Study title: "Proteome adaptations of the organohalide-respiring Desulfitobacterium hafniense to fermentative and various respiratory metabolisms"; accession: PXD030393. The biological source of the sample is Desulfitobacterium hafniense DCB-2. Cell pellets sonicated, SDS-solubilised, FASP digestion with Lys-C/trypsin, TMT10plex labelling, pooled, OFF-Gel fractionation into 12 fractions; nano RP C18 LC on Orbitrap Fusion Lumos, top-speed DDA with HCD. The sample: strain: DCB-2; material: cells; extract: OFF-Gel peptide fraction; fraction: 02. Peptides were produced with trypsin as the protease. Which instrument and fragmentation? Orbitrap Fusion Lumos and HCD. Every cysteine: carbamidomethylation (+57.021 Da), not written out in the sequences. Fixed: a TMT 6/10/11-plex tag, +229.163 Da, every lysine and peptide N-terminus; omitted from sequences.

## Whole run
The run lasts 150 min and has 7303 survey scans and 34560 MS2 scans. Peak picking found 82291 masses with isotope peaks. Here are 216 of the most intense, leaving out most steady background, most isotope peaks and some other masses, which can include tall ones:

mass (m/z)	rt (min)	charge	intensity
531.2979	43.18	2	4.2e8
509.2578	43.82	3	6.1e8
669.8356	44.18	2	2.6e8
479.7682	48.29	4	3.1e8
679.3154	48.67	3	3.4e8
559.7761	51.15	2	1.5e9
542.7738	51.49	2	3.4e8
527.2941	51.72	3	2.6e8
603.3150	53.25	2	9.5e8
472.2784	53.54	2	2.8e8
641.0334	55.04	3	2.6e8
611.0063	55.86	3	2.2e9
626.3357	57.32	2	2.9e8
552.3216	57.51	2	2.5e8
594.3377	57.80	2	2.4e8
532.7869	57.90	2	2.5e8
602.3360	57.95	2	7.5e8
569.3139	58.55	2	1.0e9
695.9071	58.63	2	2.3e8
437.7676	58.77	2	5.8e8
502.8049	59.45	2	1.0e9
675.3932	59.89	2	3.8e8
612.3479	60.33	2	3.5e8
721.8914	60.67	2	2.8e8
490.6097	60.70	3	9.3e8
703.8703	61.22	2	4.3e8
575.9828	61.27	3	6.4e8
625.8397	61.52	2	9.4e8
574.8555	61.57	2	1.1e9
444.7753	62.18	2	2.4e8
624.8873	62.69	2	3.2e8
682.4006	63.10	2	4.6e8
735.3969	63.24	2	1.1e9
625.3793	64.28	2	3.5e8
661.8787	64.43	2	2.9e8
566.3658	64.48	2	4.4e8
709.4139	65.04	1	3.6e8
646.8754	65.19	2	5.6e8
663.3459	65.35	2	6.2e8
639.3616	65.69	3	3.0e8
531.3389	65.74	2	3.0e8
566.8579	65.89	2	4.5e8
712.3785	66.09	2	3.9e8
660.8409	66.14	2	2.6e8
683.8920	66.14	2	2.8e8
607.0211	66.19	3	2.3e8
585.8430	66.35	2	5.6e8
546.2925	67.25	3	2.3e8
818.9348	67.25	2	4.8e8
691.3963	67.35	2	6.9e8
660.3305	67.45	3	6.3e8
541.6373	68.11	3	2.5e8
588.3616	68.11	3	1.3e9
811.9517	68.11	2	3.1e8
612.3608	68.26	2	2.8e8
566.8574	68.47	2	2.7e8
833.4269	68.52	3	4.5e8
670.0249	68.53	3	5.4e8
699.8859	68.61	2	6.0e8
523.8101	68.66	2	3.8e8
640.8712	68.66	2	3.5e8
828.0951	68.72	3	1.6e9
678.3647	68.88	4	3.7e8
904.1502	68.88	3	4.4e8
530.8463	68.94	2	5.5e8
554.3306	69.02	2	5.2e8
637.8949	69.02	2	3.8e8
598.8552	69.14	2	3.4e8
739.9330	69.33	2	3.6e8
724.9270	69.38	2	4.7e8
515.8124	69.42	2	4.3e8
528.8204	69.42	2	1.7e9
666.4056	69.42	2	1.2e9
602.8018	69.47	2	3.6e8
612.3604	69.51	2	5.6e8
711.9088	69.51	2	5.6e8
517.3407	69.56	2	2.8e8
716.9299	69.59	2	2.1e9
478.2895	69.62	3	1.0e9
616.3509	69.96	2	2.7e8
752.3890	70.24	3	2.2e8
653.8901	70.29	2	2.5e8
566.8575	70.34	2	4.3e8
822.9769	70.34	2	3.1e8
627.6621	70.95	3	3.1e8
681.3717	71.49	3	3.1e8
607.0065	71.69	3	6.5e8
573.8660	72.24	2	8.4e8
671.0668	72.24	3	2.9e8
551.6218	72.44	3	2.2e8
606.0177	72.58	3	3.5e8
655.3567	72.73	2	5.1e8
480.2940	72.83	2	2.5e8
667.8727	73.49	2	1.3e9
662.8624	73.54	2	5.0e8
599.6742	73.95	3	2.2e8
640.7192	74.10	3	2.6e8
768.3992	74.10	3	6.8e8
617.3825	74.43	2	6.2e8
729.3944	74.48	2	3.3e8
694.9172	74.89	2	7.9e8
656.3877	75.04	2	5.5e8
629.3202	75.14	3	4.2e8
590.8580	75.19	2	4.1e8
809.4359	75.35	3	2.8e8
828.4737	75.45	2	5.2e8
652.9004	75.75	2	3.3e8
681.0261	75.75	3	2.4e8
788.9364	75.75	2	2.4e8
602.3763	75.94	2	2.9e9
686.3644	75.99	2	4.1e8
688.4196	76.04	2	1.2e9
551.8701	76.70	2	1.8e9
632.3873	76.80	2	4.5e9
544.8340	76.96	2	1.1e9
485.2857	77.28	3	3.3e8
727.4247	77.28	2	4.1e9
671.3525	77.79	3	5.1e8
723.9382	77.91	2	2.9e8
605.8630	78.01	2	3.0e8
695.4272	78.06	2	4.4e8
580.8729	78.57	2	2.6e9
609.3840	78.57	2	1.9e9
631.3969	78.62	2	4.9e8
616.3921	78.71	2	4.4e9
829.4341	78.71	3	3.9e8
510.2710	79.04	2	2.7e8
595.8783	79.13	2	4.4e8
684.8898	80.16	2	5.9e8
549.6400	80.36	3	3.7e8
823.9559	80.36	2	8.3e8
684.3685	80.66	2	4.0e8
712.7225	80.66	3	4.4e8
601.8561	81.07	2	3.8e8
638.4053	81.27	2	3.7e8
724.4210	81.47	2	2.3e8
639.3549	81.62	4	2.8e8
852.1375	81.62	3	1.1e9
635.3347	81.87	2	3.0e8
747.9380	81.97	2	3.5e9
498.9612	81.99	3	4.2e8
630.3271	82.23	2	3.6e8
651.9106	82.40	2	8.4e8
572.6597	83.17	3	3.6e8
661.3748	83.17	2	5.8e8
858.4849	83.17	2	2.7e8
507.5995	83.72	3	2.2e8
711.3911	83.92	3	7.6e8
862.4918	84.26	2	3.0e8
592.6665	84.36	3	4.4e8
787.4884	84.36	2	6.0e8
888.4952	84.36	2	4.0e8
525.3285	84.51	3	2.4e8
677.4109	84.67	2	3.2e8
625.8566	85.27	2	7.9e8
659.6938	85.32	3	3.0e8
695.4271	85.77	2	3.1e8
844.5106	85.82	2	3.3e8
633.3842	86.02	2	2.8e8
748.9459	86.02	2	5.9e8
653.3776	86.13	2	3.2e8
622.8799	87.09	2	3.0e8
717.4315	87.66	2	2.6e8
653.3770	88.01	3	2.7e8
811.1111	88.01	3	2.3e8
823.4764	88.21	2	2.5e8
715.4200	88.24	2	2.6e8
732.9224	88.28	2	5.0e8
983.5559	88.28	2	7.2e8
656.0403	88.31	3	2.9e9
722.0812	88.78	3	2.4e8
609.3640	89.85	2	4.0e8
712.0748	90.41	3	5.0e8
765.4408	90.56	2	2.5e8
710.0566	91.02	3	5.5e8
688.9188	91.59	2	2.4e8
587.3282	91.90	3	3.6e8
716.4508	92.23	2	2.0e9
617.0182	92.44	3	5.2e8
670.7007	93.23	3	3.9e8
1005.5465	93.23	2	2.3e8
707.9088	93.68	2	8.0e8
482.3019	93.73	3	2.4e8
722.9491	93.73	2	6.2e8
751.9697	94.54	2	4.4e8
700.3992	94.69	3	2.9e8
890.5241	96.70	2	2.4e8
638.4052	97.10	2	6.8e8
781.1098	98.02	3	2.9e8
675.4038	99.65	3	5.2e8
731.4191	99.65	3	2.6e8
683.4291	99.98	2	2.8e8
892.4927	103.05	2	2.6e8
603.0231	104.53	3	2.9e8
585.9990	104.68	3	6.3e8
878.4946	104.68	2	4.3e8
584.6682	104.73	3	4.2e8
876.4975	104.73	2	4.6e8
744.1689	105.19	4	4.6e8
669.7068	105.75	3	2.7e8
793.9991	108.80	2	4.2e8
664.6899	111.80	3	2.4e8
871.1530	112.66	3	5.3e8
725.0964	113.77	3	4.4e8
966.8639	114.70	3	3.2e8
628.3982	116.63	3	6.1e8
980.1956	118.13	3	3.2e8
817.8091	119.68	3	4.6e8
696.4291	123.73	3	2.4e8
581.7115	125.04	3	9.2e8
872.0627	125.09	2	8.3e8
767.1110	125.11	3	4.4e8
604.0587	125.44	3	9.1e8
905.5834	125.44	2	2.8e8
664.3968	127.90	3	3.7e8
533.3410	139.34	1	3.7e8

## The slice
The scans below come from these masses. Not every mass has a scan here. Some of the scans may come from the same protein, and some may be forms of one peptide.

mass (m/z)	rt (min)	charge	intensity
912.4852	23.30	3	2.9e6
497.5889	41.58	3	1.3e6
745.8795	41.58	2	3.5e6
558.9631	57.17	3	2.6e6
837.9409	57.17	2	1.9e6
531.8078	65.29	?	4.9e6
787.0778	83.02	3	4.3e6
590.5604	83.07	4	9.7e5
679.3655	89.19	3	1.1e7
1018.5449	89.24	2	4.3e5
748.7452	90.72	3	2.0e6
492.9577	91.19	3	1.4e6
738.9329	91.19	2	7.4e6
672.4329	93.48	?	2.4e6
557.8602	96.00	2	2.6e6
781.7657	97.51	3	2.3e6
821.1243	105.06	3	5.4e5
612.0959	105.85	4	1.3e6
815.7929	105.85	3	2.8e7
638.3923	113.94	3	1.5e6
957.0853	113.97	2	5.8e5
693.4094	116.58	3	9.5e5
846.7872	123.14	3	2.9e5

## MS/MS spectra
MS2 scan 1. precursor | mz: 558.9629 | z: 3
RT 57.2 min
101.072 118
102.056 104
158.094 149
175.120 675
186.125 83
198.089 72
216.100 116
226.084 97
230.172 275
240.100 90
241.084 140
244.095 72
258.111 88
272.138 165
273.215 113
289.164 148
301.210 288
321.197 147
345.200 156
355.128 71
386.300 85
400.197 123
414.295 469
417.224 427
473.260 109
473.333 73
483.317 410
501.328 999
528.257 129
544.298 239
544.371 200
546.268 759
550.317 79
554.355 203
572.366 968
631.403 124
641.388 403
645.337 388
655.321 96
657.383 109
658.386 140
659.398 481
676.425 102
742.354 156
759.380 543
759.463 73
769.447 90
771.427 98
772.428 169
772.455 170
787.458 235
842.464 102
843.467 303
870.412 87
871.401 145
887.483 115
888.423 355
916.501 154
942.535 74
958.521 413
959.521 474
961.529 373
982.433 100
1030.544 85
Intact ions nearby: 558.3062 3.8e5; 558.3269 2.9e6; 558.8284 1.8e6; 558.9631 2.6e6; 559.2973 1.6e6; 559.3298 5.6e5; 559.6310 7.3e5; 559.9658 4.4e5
Ranked matches:
1. ALSASQENVEQNR [confident, 99%]
From: Aminotransferase class I and II (Dhaf_3098, B8G060)
What each peak is:
* 101.072 = imm(Q)
* 102.056 = imm(E)
* 158.094 = y1-NH3
* 175.120 = y1
* 198.089 = internal SQ-H2O
* 216.100 = internal SQ
* 226.084 = internal EN-H2O
* 230.172 = tag ion
* 240.100 = internal QE-H2O
* 244.095 = internal EN
* 258.111 = internal QE
* 272.138 = y2-NH3
* 273.215 = a1
* 289.164 = y2
* 301.210 = b1
* 386.300 = a2
* 400.197 = y3-NH3
* 414.295 = b2
* 417.224 = y3
* 473.333 = a3
* 483.317 = b3-H2O
* 501.328 = b3
* 528.257 = y4-H2O
* 544.371 = a4
* 546.268 = y4
* 554.355 = b4-H2O
* 572.366 = b4
* 631.403 = a5
* 641.388 = b5-H2O
* 645.337 = y5
* 659.398 = b5
* 742.354 = y6-NH3
* 759.380 = y6
* 759.463 = a6
* 769.447 = b6-H2O
* 787.458 = b6
* 870.412 = y7-H2O
* 871.401 = y7-NH3
* 888.423 = y7
* 916.501 = b7
* 1030.544 = b8

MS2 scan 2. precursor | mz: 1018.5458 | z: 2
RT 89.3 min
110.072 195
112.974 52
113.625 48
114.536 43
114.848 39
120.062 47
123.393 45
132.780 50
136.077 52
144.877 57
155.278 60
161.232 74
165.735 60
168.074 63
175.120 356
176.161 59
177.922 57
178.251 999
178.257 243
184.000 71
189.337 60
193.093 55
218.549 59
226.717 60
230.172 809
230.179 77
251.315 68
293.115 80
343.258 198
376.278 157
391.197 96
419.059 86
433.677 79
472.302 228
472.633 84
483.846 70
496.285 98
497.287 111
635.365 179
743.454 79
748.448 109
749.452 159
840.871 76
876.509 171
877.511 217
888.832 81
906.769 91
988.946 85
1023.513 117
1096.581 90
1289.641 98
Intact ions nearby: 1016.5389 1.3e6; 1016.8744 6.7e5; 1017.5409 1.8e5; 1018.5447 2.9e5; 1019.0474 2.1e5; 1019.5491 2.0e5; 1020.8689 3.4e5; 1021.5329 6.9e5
Ranked matches:
1. IEYIQHSGFIVETDR [confident, 99%]
From: Hydrolase (Dhaf_4886, B8G0E4)
What each peak is:
* 110.072 = imm(H)
* 136.077 = imm(Y)
* 175.120 = y1
* 230.172 = tag ion
* 343.258 = b1
* 391.197 = y3
* 472.302 = b2
* 635.365 = b3
* 748.448 = b4
* 876.509 = b5
* 1023.513 = y9

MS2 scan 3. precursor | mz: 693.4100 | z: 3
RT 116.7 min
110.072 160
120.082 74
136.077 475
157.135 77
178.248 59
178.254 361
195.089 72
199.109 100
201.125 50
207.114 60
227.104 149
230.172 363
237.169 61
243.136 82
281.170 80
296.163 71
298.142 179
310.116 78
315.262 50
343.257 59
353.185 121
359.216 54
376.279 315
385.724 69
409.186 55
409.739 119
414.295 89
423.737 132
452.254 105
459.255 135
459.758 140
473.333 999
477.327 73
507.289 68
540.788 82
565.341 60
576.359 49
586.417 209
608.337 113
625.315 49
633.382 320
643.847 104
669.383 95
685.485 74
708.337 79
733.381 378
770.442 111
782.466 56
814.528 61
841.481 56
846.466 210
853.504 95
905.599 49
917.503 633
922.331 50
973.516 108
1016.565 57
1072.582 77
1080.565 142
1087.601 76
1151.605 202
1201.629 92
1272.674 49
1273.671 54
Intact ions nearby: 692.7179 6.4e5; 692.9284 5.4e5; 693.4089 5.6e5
Ranked matches:
1. LAM[+15.9949]GDIAYAIEVLPK [confident, 99%]
From: DUF3786 domain-containing protein (Dhaf_2562, B8FV80)
What each peak is:
* 136.077 = imm(Y)
* 230.172 = tag ion
* 237.169 = y2++
* 243.136 = internal IE
* 315.262 = a1
* 343.257 = b1
* 376.279 = y1
* 414.295 = b2
* 473.333 = y2
* 586.417 = y3
* 669.383 = b5-CH4SO
* 685.485 = y4
* 733.381 = b5
* 782.466 = b6-CH4SO
* 814.528 = y5
* 846.466 = b6
* 853.504 = b7-CH4SO
* 917.503 = b7
* 1016.565 = b8-CH4SO
* 1080.565 = b8
* 1087.601 = b9-CH4SO
* 1151.605 = b9

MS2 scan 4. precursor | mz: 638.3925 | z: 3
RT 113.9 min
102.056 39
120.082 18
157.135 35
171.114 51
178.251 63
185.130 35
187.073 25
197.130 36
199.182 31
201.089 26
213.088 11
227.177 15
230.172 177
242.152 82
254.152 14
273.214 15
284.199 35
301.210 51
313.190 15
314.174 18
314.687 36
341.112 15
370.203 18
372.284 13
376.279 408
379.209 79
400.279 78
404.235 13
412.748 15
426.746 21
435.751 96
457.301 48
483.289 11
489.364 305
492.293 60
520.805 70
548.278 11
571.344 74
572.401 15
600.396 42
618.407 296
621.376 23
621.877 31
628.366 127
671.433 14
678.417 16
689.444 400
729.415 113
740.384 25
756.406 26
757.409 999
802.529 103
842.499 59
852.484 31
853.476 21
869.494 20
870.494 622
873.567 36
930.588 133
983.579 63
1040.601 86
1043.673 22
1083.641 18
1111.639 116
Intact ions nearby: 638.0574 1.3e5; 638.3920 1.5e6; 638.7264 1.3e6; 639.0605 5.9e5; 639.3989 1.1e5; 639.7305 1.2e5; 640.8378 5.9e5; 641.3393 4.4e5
Ranked matches:
1. AVGNGEIIGALAELK [confident, 99%]
From: Aminotransferase class I and II (Dhaf_3098, B8G060)
What each peak is:
* 102.056 = imm(E)
* 157.135 = internal AL-CO
* 171.114 = internal IG
* 185.130 = internal AL
* 187.073 = internal GE
* 199.182 = internal II-CO
* 201.089 = internal AE
* 227.177 = internal II
* 230.172 = tag ion
* 242.152 = internal IGA
* 273.214 = a1
* 284.199 = internal IIG
* 301.210 = b1
* 313.190 = internal GALA
* 314.174 = internal LAE
* 372.284 = a2
* 376.279 = y1
* 400.279 = b2
* 457.301 = b3
* 489.364 = y2
* 571.344 = b4
* 600.396 = y3-H2O
* 618.407 = y3
* 628.366 = b5
* 671.433 = y4-H2O
* 689.444 = y4
* 729.415 = a6
* 740.384 = b6-NH3
* 757.409 = b6
* 802.529 = y5
* 842.499 = a7
* 852.484 = b7-H2O
* 870.494 = b7
* 873.567 = y6
* 930.588 = y7
* 983.579 = b8
* 1040.601 = b9
* 1043.673 = y8
* 1083.641 = a10
* 1111.639 = b10

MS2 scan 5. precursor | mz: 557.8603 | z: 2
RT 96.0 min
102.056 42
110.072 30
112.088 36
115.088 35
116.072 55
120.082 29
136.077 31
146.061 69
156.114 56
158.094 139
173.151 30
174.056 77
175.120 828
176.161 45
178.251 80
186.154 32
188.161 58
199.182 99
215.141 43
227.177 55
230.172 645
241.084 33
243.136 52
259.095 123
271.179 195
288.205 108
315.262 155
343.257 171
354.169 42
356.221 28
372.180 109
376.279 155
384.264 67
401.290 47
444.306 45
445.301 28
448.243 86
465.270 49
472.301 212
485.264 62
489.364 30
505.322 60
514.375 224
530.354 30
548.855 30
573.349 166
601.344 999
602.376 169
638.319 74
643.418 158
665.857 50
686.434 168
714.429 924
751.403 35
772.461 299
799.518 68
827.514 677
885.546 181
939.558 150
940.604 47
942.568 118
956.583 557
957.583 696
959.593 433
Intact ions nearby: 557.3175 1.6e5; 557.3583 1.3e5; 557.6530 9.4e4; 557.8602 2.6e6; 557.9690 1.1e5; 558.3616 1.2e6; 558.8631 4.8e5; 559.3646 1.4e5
Ranked matches:
1. IEEILIR [fairly confident, 90%]
2. LEELLLR [doubtful, 5%]
These differ only by I and L, which have the same mass.
From: Formamidopyrimidine-DNA glycosylase (mutM, B8FU83)
What each peak is for the leading candidate:
* 102.056 = imm(E)
* 112.088 = imm(R-NH3)
* 158.094 = y1-NH3
* 175.120 = y1
* 199.182 = internal IL-CO
* 215.141 = internal EI-CO
* 227.177 = internal IL
* 230.172 = tag ion
* 241.084 = internal EE-H2O
* 243.136 = internal EI
* 259.095 = internal EE
* 271.179 = y2-NH3
* 288.205 = y2
* 315.262 = a1
* 343.257 = b1
* 354.169 = internal EEI-H2O
* 356.221 = internal EIL
* 372.180 = internal EEI
* 384.264 = y3-NH3
* 401.290 = y3
* 444.306 = a2
* 472.301 = b2
* 485.264 = internal EEIL
* 514.375 = y4
* 548.855 = precursor-H2O++
* 573.349 = a3
* 601.344 = b3
* 643.418 = y5
* 686.434 = a4
* 714.429 = b4
* 772.461 = y6
* 799.518 = a5
* 827.514 = b5
* 940.604 = b6

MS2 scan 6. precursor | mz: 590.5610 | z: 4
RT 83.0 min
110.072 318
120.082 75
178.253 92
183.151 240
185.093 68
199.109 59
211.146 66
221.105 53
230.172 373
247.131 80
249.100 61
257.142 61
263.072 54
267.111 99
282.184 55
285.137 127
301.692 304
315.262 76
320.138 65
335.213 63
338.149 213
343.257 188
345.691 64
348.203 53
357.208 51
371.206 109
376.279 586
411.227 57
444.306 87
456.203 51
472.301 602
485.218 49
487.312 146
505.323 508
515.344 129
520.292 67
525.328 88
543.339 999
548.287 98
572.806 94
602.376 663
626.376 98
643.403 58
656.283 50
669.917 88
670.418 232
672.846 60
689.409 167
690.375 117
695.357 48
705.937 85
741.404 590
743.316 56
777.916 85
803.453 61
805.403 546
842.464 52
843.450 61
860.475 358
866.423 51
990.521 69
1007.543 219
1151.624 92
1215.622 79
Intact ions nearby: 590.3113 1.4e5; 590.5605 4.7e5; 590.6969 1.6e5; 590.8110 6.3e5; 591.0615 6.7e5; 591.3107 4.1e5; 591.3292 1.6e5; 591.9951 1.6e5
Ranked matches:
1. LEAM[+15.9949]DPIAEHFGNSPEK [confident, 99%]
From: DUF3786 domain-containing protein (Dhaf_2562, B8FV80)
What each peak is:
* 110.072 = imm(H)
* 120.082 = imm(F)
* 183.151 = internal PI-CO
* 185.093 = internal SP
* 211.146 = internal PI
* 230.172 = tag ion
* 249.100 = internal EH-H2O
* 257.142 = internal HF-CO
* 263.072 = internal M[+15.9949]D
* 267.111 = internal EH
* 282.184 = internal PIA
* 285.137 = internal HF
* 301.692 = y3++
* 315.262 = a1
* 320.138 = internal AEH-H2O
* 338.149 = internal AEH
* 343.257 = b1
* 376.279 = y1
* 411.227 = internal PIAE
* 444.306 = a2
* 456.203 = internal HFGN
* 472.301 = b2
* 485.218 = internal AEHF
* 487.312 = y2-H2O
* 505.323 = y2
* 515.344 = a3
* 525.328 = b3-H2O
* 543.339 = b3
* 548.287 = internal PIAEH
* 572.806 = y8++
* 602.376 = y3
* 626.376 = b4-CH4SO
* 672.846 = y10++
* 689.409 = y4
* 690.375 = b4
* 695.357 = internal PIAEHF
* 741.404 = b5-CH4SO
* 777.916 = y12++
* 803.453 = y5
* 805.403 = b5
* 842.464 = y6-H2O
* 843.450 = y6-NH3
* 860.475 = y6
* 990.521 = y7-NH3
* 1007.543 = y7
* 1151.624 = b9-CH4SO
* 1215.622 = b9

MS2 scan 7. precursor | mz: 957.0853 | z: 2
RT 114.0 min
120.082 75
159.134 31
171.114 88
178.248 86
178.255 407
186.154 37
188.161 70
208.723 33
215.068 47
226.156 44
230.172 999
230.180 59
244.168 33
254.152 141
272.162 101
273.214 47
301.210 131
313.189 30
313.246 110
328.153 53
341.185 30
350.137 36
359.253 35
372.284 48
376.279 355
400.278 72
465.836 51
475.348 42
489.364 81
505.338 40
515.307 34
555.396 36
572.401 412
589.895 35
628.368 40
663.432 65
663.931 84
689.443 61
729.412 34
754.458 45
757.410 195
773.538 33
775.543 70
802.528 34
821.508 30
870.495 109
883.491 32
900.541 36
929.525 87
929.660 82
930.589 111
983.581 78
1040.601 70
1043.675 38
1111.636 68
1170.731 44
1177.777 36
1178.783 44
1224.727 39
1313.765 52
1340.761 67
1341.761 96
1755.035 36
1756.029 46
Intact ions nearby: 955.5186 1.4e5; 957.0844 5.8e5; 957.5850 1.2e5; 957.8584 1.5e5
The same neutral mass as scan 4, in a different charge state and at about the same time. The peaks in common include scan 4's b9, b10, y1, y2, y4, y5, y7 and y8.
Ranked matches:
1. AVGNGEIIGALAELK [confident, 99%]
From: Aminotransferase class I and II (Dhaf_3098, B8G060)
What each peak is:
* 230.172 = tag ion
* 273.214 = a1
* 301.210 = b1
* 313.189 = internal GALA
* 359.253 = y1-NH3
* 372.284 = a2
* 376.279 = y1
* 400.278 = b2
* 489.364 = y2
* 628.368 = b5
* 689.443 = y4
* 729.412 = a6
* 757.410 = b6
* 802.528 = y5
* 870.495 = b7
* 930.589 = y7
* 983.581 = b8
* 1040.601 = b9
* 1043.675 = y8
* 1111.636 = b10
* 1224.727 = b11

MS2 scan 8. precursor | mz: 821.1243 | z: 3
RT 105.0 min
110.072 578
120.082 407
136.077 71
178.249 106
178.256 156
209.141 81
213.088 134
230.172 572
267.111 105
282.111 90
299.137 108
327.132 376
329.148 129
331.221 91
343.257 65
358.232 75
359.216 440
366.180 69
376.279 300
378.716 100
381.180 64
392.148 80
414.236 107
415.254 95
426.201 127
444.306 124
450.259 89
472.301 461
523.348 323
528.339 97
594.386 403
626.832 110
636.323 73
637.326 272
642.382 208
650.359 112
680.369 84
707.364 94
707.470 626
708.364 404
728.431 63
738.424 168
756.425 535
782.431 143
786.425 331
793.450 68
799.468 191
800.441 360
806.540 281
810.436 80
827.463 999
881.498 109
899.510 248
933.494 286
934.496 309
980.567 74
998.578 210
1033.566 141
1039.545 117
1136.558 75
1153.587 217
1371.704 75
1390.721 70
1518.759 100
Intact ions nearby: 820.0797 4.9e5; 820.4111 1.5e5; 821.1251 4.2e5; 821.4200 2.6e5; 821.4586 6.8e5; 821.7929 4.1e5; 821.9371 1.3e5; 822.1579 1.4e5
Ranked matches:
1. EIP[+15.9949]SQVVFEDEHVLAFK [leaning, 70%]
From: Histidine triad (HIT) protein (Dhaf_4293, B8FUM8), if the peptide is right
What each peak is:
* 110.072 = imm(H)
* 120.082 = imm(F)
* 230.172 = tag ion
* 267.111 = internal EH
* 329.148 = internal P[+15.9949]SQ
* 331.221 = a1
* 359.216 = b1
* 366.180 = internal EHV
* 376.279 = y1
* 392.148 = internal FED
* 414.236 = internal SQVV
* 444.306 = a2
* 472.301 = b2
* 523.348 = y2
* 594.386 = y3
* 707.470 = y4
* 782.431 = b5-H2O
* 800.441 = b5
* 806.540 = y5
* 881.498 = b6-H2O
* 899.510 = b6
* 934.496 = b14++
* 980.567 = b7-H2O
* 998.578 = b7
* 1371.704 = b10-H2O
* 1518.759 = b11

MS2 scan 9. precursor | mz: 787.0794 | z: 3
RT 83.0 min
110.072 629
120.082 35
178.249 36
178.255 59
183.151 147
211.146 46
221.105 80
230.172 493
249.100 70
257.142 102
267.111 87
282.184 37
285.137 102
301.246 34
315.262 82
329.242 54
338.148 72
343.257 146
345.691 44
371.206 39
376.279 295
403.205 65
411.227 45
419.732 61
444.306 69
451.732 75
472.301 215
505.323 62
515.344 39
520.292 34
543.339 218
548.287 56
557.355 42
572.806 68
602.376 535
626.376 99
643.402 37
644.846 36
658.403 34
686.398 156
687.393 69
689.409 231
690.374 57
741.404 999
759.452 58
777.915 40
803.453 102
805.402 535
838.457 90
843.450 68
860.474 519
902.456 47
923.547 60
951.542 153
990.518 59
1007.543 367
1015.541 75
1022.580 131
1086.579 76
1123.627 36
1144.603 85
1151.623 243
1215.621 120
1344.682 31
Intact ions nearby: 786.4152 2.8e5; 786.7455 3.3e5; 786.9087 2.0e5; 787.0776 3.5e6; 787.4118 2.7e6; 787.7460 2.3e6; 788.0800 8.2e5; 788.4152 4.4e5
The same neutral mass as scan 6, at another charge and at about the same time. Recurring here: that scan's y2, y3, y4, y5, y6, y7, y8++ and y12++.
Ranked matches:
1. LEAM[+15.9949]DPIAEHFGNSPEK [confident, 99%]
From: DUF3786 domain-containing protein (Dhaf_2562, B8FV80)
What each peak is:
* 110.072 = imm(H)
* 120.082 = imm(F)
* 183.151 = internal PI-CO
* 211.146 = internal PI
* 230.172 = tag ion
* 249.100 = internal EH-H2O
* 257.142 = internal HF-CO
* 267.111 = internal EH
* 282.184 = internal PIA
* 285.137 = internal HF
* 315.262 = a1
* 338.148 = internal AEH
* 343.257 = b1
* 376.279 = y1
* 411.227 = internal PIAE
* 444.306 = a2
* 472.301 = b2
* 505.323 = y2
* 515.344 = a3
* 543.339 = b3
* 548.287 = internal PIAEH
* 572.806 = y8++
* 602.376 = y3
* 626.376 = b4-CH4SO
* 689.409 = y4
* 690.374 = b4
* 741.404 = b5-CH4SO
* 777.915 = y12++
* 803.453 = y5
* 805.402 = b5
* 838.457 = b6-CH4SO
* 843.450 = y6-NH3
* 860.474 = y6
* 902.456 = b6
* 951.542 = b7-CH4SO
* 990.518 = y7-NH3
* 1007.543 = y7
* 1015.541 = b7
* 1022.580 = b8-CH4SO
* 1086.579 = b8
* 1144.603 = y8
* 1151.623 = b9-CH4SO
* 1215.621 = b9
* 1344.682 = y10

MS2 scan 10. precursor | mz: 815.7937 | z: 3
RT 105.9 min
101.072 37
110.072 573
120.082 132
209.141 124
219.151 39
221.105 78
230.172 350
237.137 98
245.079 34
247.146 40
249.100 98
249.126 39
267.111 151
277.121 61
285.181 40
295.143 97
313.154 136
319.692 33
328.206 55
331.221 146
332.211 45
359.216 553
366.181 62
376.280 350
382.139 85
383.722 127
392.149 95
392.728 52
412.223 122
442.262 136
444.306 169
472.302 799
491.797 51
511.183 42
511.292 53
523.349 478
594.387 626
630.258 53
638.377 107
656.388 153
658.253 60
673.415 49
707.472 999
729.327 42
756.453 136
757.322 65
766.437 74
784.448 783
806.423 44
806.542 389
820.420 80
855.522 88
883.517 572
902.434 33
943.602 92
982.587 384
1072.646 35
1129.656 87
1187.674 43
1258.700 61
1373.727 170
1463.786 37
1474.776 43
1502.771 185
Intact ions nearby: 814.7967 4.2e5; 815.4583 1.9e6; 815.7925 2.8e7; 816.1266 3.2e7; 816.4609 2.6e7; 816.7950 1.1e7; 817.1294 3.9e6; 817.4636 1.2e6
Ranked matches:
1. EIPSQVVFEDEHVLAFK [confident, 99%]
From: Histidine triad (HIT) protein (Dhaf_4293, B8FUM8)
What each peak is:
* 101.072 = imm(Q)
* 110.072 = imm(H)
* 120.082 = imm(F)
* 209.141 = internal HV-CO
* 219.151 = internal VF-CO
* 230.172 = tag ion
* 237.137 = internal HV
* 245.079 = internal ED
* 247.146 = internal VF
* 249.100 = internal EH-H2O
* 249.126 = internal FE-CO
* 267.111 = internal EH
* 277.121 = internal FE
* 295.143 = internal PSQ-H2O
* 313.154 = internal PSQ
* 331.221 = a1
* 359.216 = b1
* 366.181 = internal EHV
* 376.280 = y1
* 382.139 = internal DEH
* 392.149 = internal FED
* 412.223 = internal PSQV
* 444.306 = a2
* 472.302 = b2
* 511.183 = internal EDEH
* 511.292 = internal PSQVV
* 523.349 = y2
* 594.387 = y3
* 638.377 = b4-H2O
* 656.388 = b4
* 707.472 = y4
* 756.453 = a5
* 766.437 = b5-H2O
* 784.448 = b5
* 806.542 = y5
* 820.420 = b12++
* 855.522 = a6
* 883.517 = b6
* 943.602 = y6
* 982.587 = b7
* 1072.646 = y7
* 1129.656 = b8
* 1187.674 = y8
* 1258.700 = b9
* 1373.727 = b10
* 1463.786 = y10
* 1474.776 = a11
* 1502.771 = b11

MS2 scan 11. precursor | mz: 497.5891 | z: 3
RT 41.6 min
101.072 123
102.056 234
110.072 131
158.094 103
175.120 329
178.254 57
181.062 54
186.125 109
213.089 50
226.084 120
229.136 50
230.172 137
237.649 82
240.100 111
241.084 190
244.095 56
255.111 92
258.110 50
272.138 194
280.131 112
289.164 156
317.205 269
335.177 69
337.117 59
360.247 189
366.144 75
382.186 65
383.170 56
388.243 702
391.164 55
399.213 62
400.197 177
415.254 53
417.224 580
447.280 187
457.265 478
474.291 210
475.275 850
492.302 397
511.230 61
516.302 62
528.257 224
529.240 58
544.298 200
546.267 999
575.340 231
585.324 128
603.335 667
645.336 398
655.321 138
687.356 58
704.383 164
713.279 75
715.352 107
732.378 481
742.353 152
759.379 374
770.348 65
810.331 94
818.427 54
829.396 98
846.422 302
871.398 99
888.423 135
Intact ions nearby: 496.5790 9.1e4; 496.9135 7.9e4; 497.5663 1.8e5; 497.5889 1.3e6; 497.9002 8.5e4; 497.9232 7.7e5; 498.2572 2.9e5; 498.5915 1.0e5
Relative to scan 1, this peptide measures about 184.12 Da lighter. Shared peaks include that scan's y1, y2, y3, y4, y5, y6 and y7. Moved by the same mass: scan 1's b3 to 317.205 (b1 here), b4 to 388.243 (b2 here), b5 to 475.275 (b3 here), b6 to 603.335 (b4 here), b7 to 732.378 (b5 here).
Ranked matches:
1. SASQENVEQNR [confident, 99%]
From: Aminotransferase class I and II (Dhaf_3098, B8G060)
What each peak is:
* 101.072 = imm(Q)
* 102.056 = imm(E)
* 158.094 = y1-NH3
* 175.120 = y1
* 226.084 = internal EN-H2O
* 230.172 = tag ion
* 240.100 = internal QE-H2O
* 244.095 = internal EN
* 258.110 = internal QE
* 272.138 = y2-NH3
* 289.164 = y2
* 317.205 = b1
* 360.247 = a2
* 388.243 = b2
* 399.213 = y3-H2O
* 400.197 = y3-NH3
* 417.224 = y3
* 447.280 = a3
* 457.265 = b3-H2O
* 475.275 = b3
* 528.257 = y4-H2O
* 529.240 = y4-NH3
* 546.267 = y4
* 575.340 = a4
* 585.324 = b4-H2O
* 603.335 = b4
* 645.336 = y5
* 704.383 = a5
* 715.352 = b5-NH3
* 732.378 = b5
* 742.353 = y6-NH3
* 759.379 = y6
* 818.427 = a6
* 829.396 = b6-NH3
* 846.422 = b6
* 871.398 = y7-NH3
* 888.423 = y7

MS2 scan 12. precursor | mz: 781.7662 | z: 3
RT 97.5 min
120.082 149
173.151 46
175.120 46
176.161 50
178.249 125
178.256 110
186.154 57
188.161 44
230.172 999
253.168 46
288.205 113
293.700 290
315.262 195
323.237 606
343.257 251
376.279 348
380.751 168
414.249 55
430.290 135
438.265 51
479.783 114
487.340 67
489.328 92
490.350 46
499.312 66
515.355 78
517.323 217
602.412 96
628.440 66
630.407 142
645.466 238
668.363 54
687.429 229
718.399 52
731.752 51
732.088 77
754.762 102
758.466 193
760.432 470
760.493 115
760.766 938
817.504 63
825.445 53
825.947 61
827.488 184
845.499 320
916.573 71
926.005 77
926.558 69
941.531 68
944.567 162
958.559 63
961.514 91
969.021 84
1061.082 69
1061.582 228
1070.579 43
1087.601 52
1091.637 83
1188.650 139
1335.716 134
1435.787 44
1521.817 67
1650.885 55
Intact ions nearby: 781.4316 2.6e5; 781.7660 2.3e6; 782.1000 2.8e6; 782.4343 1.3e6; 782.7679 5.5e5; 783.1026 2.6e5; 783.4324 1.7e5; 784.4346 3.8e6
Ranked matches:
1. LSSLGASVFTEM[+15.9949]DDLRK [confident, 99%]
From: Aminotransferase class I and II (Dhaf_3098, B8G060)
What each peak is:
* 120.082 = imm(F)
* 230.172 = tag ion
* 315.262 = a1
* 323.237 = y3++
* 343.257 = b1
* 376.279 = y1
* 380.751 = y4++
* 430.290 = b2
* 438.265 = y5++
* 489.328 = a3
* 499.312 = b3-H2O
* 515.355 = y2-NH3
* 517.323 = b3
* 602.412 = a4
* 628.440 = y3-NH3
* 630.407 = b4
* 645.466 = y3
* 687.429 = b5
* 758.466 = b6
* 760.432 = precursor-CH4SO+++
* 760.493 = y4
* 760.766 = precursor-CH4SO+++ isotope
* 817.504 = a7
* 827.488 = b7-H2O
* 845.499 = b7
* 916.573 = a8
* 926.558 = b8-H2O
* 944.567 = b8
* 958.559 = y6-CH4SO
* 1087.601 = y7-CH4SO
* 1091.637 = b9
* 1188.650 = y8-CH4SO
* 1335.716 = y9-CH4SO
* 1521.817 = y11-CH4SO

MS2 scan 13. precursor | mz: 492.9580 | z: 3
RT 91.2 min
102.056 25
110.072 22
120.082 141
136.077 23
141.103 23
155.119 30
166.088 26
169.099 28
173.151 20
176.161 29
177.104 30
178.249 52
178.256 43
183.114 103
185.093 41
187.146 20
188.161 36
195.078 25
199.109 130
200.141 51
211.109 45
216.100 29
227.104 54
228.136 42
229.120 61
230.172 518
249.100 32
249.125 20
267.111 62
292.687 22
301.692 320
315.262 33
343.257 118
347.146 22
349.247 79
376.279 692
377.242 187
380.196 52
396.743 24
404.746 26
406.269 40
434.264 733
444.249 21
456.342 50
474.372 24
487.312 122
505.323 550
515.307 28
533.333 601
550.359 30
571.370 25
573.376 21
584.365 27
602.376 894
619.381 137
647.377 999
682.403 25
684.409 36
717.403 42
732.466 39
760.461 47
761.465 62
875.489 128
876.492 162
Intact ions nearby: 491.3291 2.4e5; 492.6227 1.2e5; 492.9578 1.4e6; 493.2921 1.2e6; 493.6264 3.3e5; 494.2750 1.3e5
Ranked matches:
1. FGVNLDPEK [confident, 99%]
From: Aminotransferase class I and II (Dhaf_3098, B8G060)
What each peak is:
* 102.056 = imm(E)
* 120.082 = imm(F)
* 199.109 = internal PE-CO
* 200.141 = internal NL-CO
* 227.104 = internal PE
* 228.136 = internal NL
* 229.120 = internal LD
* 230.172 = tag ion
* 292.687 = y3-H2O++
* 301.692 = y3++
* 349.247 = a1
* 376.279 = y1
* 377.242 = b1
* 406.269 = a2
* 434.264 = b2
* 487.312 = y2-H2O
* 505.323 = y2
* 533.333 = b3
* 584.365 = y3-H2O
* 602.376 = y3
* 619.381 = a4
* 647.377 = b4
* 717.403 = y4
* 732.466 = a5
* 760.461 = b5
* 875.489 = b6

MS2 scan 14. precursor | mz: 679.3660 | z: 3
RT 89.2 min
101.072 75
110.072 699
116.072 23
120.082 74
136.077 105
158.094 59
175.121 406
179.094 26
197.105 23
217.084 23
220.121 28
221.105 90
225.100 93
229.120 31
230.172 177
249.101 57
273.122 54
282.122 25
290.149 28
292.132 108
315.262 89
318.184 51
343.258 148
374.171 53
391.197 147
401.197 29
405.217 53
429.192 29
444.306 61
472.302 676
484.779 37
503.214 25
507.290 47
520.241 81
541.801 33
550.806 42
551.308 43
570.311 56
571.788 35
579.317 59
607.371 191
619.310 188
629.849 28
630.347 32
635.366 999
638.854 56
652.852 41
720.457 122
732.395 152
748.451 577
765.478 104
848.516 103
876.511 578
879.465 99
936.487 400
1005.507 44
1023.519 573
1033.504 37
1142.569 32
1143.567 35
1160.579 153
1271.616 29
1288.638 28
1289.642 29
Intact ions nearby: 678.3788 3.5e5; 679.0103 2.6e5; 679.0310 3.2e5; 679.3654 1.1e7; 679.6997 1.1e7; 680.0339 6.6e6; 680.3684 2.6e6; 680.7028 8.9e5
The same neutral mass as scan 2, in a different charge state and at about the same time. Shared peaks include that scan's b1, b2, b3, b4, b5, y1, y3 and y9.
Ranked matches:
1. IEYIQHSGFIVETDR [confident, 99%]
From: Hydrolase (Dhaf_4886, B8G0E4)
What each peak is:
* 101.072 = imm(Q)
* 110.072 = imm(H)
* 120.082 = imm(F)
* 136.077 = imm(Y)
* 158.094 = y1-NH3
* 175.121 = y1
* 197.105 = internal HS-CO
* 217.084 = internal TD
* 225.100 = internal HS
* 229.120 = internal VE
* 230.172 = tag ion
* 273.122 = y2-NH3
* 282.122 = internal HSG
* 290.149 = y2
* 292.132 = internal SGF
* 315.262 = a1
* 318.184 = internal GFI
* 343.258 = b1
* 374.171 = y3-NH3
* 391.197 = y3
* 405.217 = internal YIQ
* 429.192 = internal HSGF
* 444.306 = a2
* 472.302 = b2
* 503.214 = y4-NH3
* 507.290 = b6++
* 520.241 = y4
* 541.801 = b7-H2O++
* 550.806 = b7++
* 551.308 = b7++ isotope
* 570.311 = b8-H2O++
* 571.788 = y10-H2O++
* 579.317 = b8++
* 607.371 = a3
* 619.310 = y5
* 635.366 = b3
* 652.852 = b9++
* 720.457 = a4
* 732.395 = y6
* 748.451 = b4
* 848.516 = a5
* 876.511 = b5
* 879.465 = y7
* 936.487 = y8
* 1005.507 = y9-H2O
* 1023.519 = y9
* 1142.569 = y10-H2O
* 1143.567 = y10-H2O isotope
* 1160.579 = y10
* 1271.616 = y11-NH3
* 1288.638 = y11
* 1289.642 = y11 isotope

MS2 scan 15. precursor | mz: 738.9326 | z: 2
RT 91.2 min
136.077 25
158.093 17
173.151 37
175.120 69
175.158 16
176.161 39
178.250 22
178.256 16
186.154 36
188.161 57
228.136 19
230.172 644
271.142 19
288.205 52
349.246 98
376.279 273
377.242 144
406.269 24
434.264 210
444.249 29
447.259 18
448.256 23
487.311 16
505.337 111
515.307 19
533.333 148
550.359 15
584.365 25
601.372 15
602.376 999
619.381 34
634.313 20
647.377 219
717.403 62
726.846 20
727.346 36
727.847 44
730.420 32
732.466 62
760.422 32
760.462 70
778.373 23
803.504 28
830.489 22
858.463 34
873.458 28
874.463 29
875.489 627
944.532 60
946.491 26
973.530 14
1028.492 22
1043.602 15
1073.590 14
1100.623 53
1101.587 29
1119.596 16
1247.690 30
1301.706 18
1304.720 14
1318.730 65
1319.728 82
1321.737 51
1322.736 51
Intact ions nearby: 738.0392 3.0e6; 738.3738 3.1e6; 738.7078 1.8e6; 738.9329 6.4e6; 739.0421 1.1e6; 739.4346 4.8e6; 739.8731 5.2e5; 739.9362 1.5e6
Same neutral mass as scan 13, at another charge and at about the same time. The peaks in common include scan 13's b2, b3, b4, b5, b6, y1, y3 and y4.
Ranked matches:
1. FGVNLDPEK [confident, 99%]
From: Aminotransferase class I and II (Dhaf_3098, B8G060)
What each peak is:
* 228.136 = internal NL
* 230.172 = tag ion
* 271.142 = internal GVN
* 349.246 = a1
* 376.279 = y1
* 377.242 = b1
* 406.269 = a2
* 434.264 = b2
* 487.311 = y2-H2O
* 505.337 = a3
* 533.333 = b3
* 584.365 = y3-H2O
* 602.376 = y3
* 619.381 = a4
* 647.377 = b4
* 717.403 = y4
* 730.420 = precursor-NH3++
* 732.466 = a5
* 760.462 = b5
* 830.489 = y5
* 858.463 = b6-NH3
* 875.489 = b6
* 944.532 = y6
* 1043.602 = y7
* 1073.590 = a8
* 1100.623 = y8
* 1101.587 = b8

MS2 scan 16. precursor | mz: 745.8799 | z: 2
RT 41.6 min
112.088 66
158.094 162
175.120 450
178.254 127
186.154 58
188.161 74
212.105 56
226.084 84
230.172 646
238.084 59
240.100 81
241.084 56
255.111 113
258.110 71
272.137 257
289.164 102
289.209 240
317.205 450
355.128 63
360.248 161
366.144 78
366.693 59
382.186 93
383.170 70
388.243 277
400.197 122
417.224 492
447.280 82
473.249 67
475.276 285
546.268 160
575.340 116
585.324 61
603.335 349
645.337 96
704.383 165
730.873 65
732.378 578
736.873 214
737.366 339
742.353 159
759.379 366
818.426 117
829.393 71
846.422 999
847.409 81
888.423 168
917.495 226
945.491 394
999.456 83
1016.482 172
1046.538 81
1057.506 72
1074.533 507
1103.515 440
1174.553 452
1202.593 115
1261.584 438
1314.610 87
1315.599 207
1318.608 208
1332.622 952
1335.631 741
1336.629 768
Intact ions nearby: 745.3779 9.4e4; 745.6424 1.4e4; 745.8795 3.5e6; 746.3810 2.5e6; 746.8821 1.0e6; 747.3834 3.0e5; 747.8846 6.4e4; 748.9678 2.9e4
Same neutral mass as scan 11, in a different charge state and at about the same time. Recurring here: scan 11's b6, y1, y2, y3, y4, y5, y6 and y7.
Ranked matches:
1. SASQENVEQNR [confident, 99%]
From: Aminotransferase class I and II (Dhaf_3098, B8G060)
What each peak is:
* 112.088 = imm(R-NH3)
* 158.094 = y1-NH3
* 175.120 = y1
* 230.172 = tag ion
* 240.100 = internal QE-H2O
* 258.110 = internal QE
* 272.137 = y2-NH3
* 289.164 = y2
* 289.209 = a1
* 317.205 = b1
* 360.248 = a2
* 388.243 = b2
* 400.197 = y3-NH3
* 417.224 = y3
* 447.280 = a3
* 475.276 = b3
* 546.268 = y4
* 575.340 = a4
* 585.324 = b4-H2O
* 603.335 = b4
* 645.337 = y5
* 704.383 = a5
* 732.378 = b5
* 736.873 = precursor-H2O++
* 737.366 = precursor-NH3++
* 742.353 = y6-NH3
* 759.379 = y6
* 818.426 = a6
* 829.393 = b6-NH3
* 846.422 = b6
* 888.423 = y7
* 917.495 = a7
* 945.491 = b7
* 999.456 = y8-NH3
* 1016.482 = y8
* 1046.538 = a8
* 1057.506 = b8-NH3
* 1074.533 = b8
* 1103.515 = y9
* 1174.553 = y10
* 1202.593 = b9

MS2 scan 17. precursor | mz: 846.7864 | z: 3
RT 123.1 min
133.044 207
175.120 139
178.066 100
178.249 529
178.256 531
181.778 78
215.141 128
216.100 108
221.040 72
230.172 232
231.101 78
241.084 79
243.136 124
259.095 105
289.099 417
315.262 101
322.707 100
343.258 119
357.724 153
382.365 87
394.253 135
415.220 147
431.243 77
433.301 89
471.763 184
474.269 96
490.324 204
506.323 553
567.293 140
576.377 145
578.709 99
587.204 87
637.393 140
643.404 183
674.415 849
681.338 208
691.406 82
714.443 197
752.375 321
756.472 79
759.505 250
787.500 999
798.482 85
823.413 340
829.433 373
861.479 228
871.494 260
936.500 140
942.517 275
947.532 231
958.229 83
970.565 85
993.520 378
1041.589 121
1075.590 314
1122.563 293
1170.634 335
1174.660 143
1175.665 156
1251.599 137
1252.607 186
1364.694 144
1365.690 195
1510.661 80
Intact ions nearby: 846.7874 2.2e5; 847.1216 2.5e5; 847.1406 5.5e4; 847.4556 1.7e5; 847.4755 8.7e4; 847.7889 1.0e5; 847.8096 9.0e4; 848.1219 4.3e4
Ranked matches:
1. LYPAICQVLEEGIAANGTSFR [confident, 99%]
From: Formamidopyrimidine-DNA glycosylase (mutM, B8FU83)
What each peak is:
* 133.044 = imm(C(cam))
* 175.120 = y1
* 215.141 = internal LE-CO
* 230.172 = tag ion
* 231.101 = internal EE-CO
* 241.084 = internal EE-H2O
* 243.136 = internal LE
* 259.095 = internal EE
* 289.099 = internal CQ
* 315.262 = a1
* 343.258 = b1
* 506.323 = b2
* 567.293 = y5
* 674.415 = b4
* 681.338 = y6
* 752.375 = y7
* 759.505 = a5
* 787.500 = b5
* 823.413 = y8
* 936.500 = y9
* 947.532 = b6
* 993.520 = y10
* 1075.590 = b7
* 1122.563 = y11
* 1174.660 = b8
* 1175.665 = b8 isotope
* 1251.599 = y12
* 1252.607 = y12 isotope
* 1364.694 = y13
* 1365.690 = y13 isotope
Probable co-eluting peptide: STGPEQIVEIANTVSFFGGK [z=3] - y2 433.301, y3 490.324, y4 637.393, b6 829.433, y6 871.494, b7 942.517, y7 970.565, b8 1041.589, b9 1170.634

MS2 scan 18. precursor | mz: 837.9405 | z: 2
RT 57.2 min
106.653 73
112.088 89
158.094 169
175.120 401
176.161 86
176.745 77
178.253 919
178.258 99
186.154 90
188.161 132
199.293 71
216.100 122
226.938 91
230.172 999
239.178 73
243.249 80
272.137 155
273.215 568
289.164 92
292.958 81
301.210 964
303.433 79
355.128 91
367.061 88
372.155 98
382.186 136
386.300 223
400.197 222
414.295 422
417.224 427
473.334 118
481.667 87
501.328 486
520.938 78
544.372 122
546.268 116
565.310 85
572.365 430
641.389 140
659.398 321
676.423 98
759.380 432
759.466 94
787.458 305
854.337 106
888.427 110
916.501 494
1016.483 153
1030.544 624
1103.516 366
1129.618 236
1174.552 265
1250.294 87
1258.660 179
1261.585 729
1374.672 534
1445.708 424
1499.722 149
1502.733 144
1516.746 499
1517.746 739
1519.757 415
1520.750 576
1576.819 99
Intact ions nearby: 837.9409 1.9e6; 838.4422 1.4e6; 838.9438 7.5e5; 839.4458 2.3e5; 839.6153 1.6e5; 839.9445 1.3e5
The same neutral mass as scan 1, at another charge and at about the same time. The peaks in common include scan 1's b7, b8, y1, y2, y3, y4, y6 and y7.
Ranked matches:
1. ALSASQENVEQNR [confident, 99%]
From: Aminotransferase class I and II (Dhaf_3098, B8G060)
What each peak is:
* 112.088 = imm(R-NH3)
* 158.094 = y1-NH3
* 175.120 = y1
* 216.100 = internal SQ
* 230.172 = tag ion
* 272.137 = y2-NH3
* 273.215 = a1
* 289.164 = y2
* 301.210 = b1
* 372.155 = internal QEN
* 386.300 = a2
* 400.197 = y3-NH3
* 414.295 = b2
* 417.224 = y3
* 473.334 = a3
* 501.328 = b3
* 544.372 = a4
* 546.268 = y4
* 572.365 = b4
* 641.389 = b5-H2O
* 659.398 = b5
* 759.380 = y6
* 759.466 = a6
* 787.458 = b6
* 888.427 = y7
* 916.501 = b7
* 1016.483 = y8
* 1030.544 = b8
* 1103.516 = y9
* 1129.618 = b9
* 1174.552 = y10
* 1258.660 = b10
* 1261.585 = y11
* 1374.672 = y12

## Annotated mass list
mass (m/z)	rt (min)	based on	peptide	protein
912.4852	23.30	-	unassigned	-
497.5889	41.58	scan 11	SASQENVEQNR	Aminotransferase class I and II (B8G060)
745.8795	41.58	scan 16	SASQENVEQNR	Aminotransferase class I and II (B8G060)
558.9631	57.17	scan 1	ALSASQENVEQNR	Aminotransferase class I and II (B8G060)
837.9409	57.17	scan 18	ALSASQENVEQNR	Aminotransferase class I and II (B8G060)
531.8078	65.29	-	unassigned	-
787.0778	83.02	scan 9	LEAM[+15.9949]DPIAEHFGNSPEK	DUF3786 domain-containing protein (B8FV80)
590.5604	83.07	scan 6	LEAM[+15.9949]DPIAEHFGNSPEK	DUF3786 domain-containing protein (B8FV80)
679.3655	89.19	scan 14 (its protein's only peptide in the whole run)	IEYIQHSGFIVETDR	Hydrolase (B8G0E4) (rests on one peptide)
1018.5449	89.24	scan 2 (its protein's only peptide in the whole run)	IEYIQHSGFIVETDR	Hydrolase (B8G0E4) (rests on one peptide)
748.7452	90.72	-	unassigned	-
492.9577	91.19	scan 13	FGVNLDPEK	Aminotransferase class I and II (B8G060)
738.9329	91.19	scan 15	FGVNLDPEK	Aminotransferase class I and II (B8G060)
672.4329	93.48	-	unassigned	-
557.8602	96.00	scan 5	IEEILIR	mutM
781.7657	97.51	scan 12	LSSLGASVFTEM[+15.9949]DDLRK	Aminotransferase class I and II (B8G060)
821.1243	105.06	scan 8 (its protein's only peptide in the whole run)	EIP[+15.9949]SQVVFEDEHVLAFK (uncertain)	Histidine triad (HIT) protein (B8FUM8), if the peptide is right (rests on one peptide)
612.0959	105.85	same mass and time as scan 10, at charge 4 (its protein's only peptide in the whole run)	EIPSQVVFEDEHVLAFK	Histidine triad (HIT) protein (B8FUM8) (rests on one peptide)
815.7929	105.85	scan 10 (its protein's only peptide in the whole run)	EIPSQVVFEDEHVLAFK	Histidine triad (HIT) protein (B8FUM8) (rests on one peptide)
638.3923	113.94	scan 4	AVGNGEIIGALAELK	Aminotransferase class I and II (B8G060)
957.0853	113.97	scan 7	AVGNGEIIGALAELK	Aminotransferase class I and II (B8G060)
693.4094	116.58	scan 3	LAM[+15.9949]GDIAYAIEVLPK	DUF3786 domain-containing protein (B8FV80)
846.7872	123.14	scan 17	LYPAICQVLEEGIAANGTSFR	mutM

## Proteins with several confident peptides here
- Scans 1, 4, 7, 11, 12, 13, 15, 16 and 18: 5 peptides of Aminotransferase class I and II (Dhaf_3098, B8G060). These scans cover residues 6-22, 84-92, 249-263 and 281-293 of its 388 residues.
- Scans 3, 6 and 9: 2 peptides of DUF3786 domain-containing protein (Dhaf_2562, B8FV80). These scans cover residues 105-121 and 134-148 of its 201 residues.
- Scans 5 and 17: 2 peptides of Formamidopyrimidine-DNA glycosylase (mutM, B8FU83). These scans cover residues 23-29 and 202-222 of its 273 residues.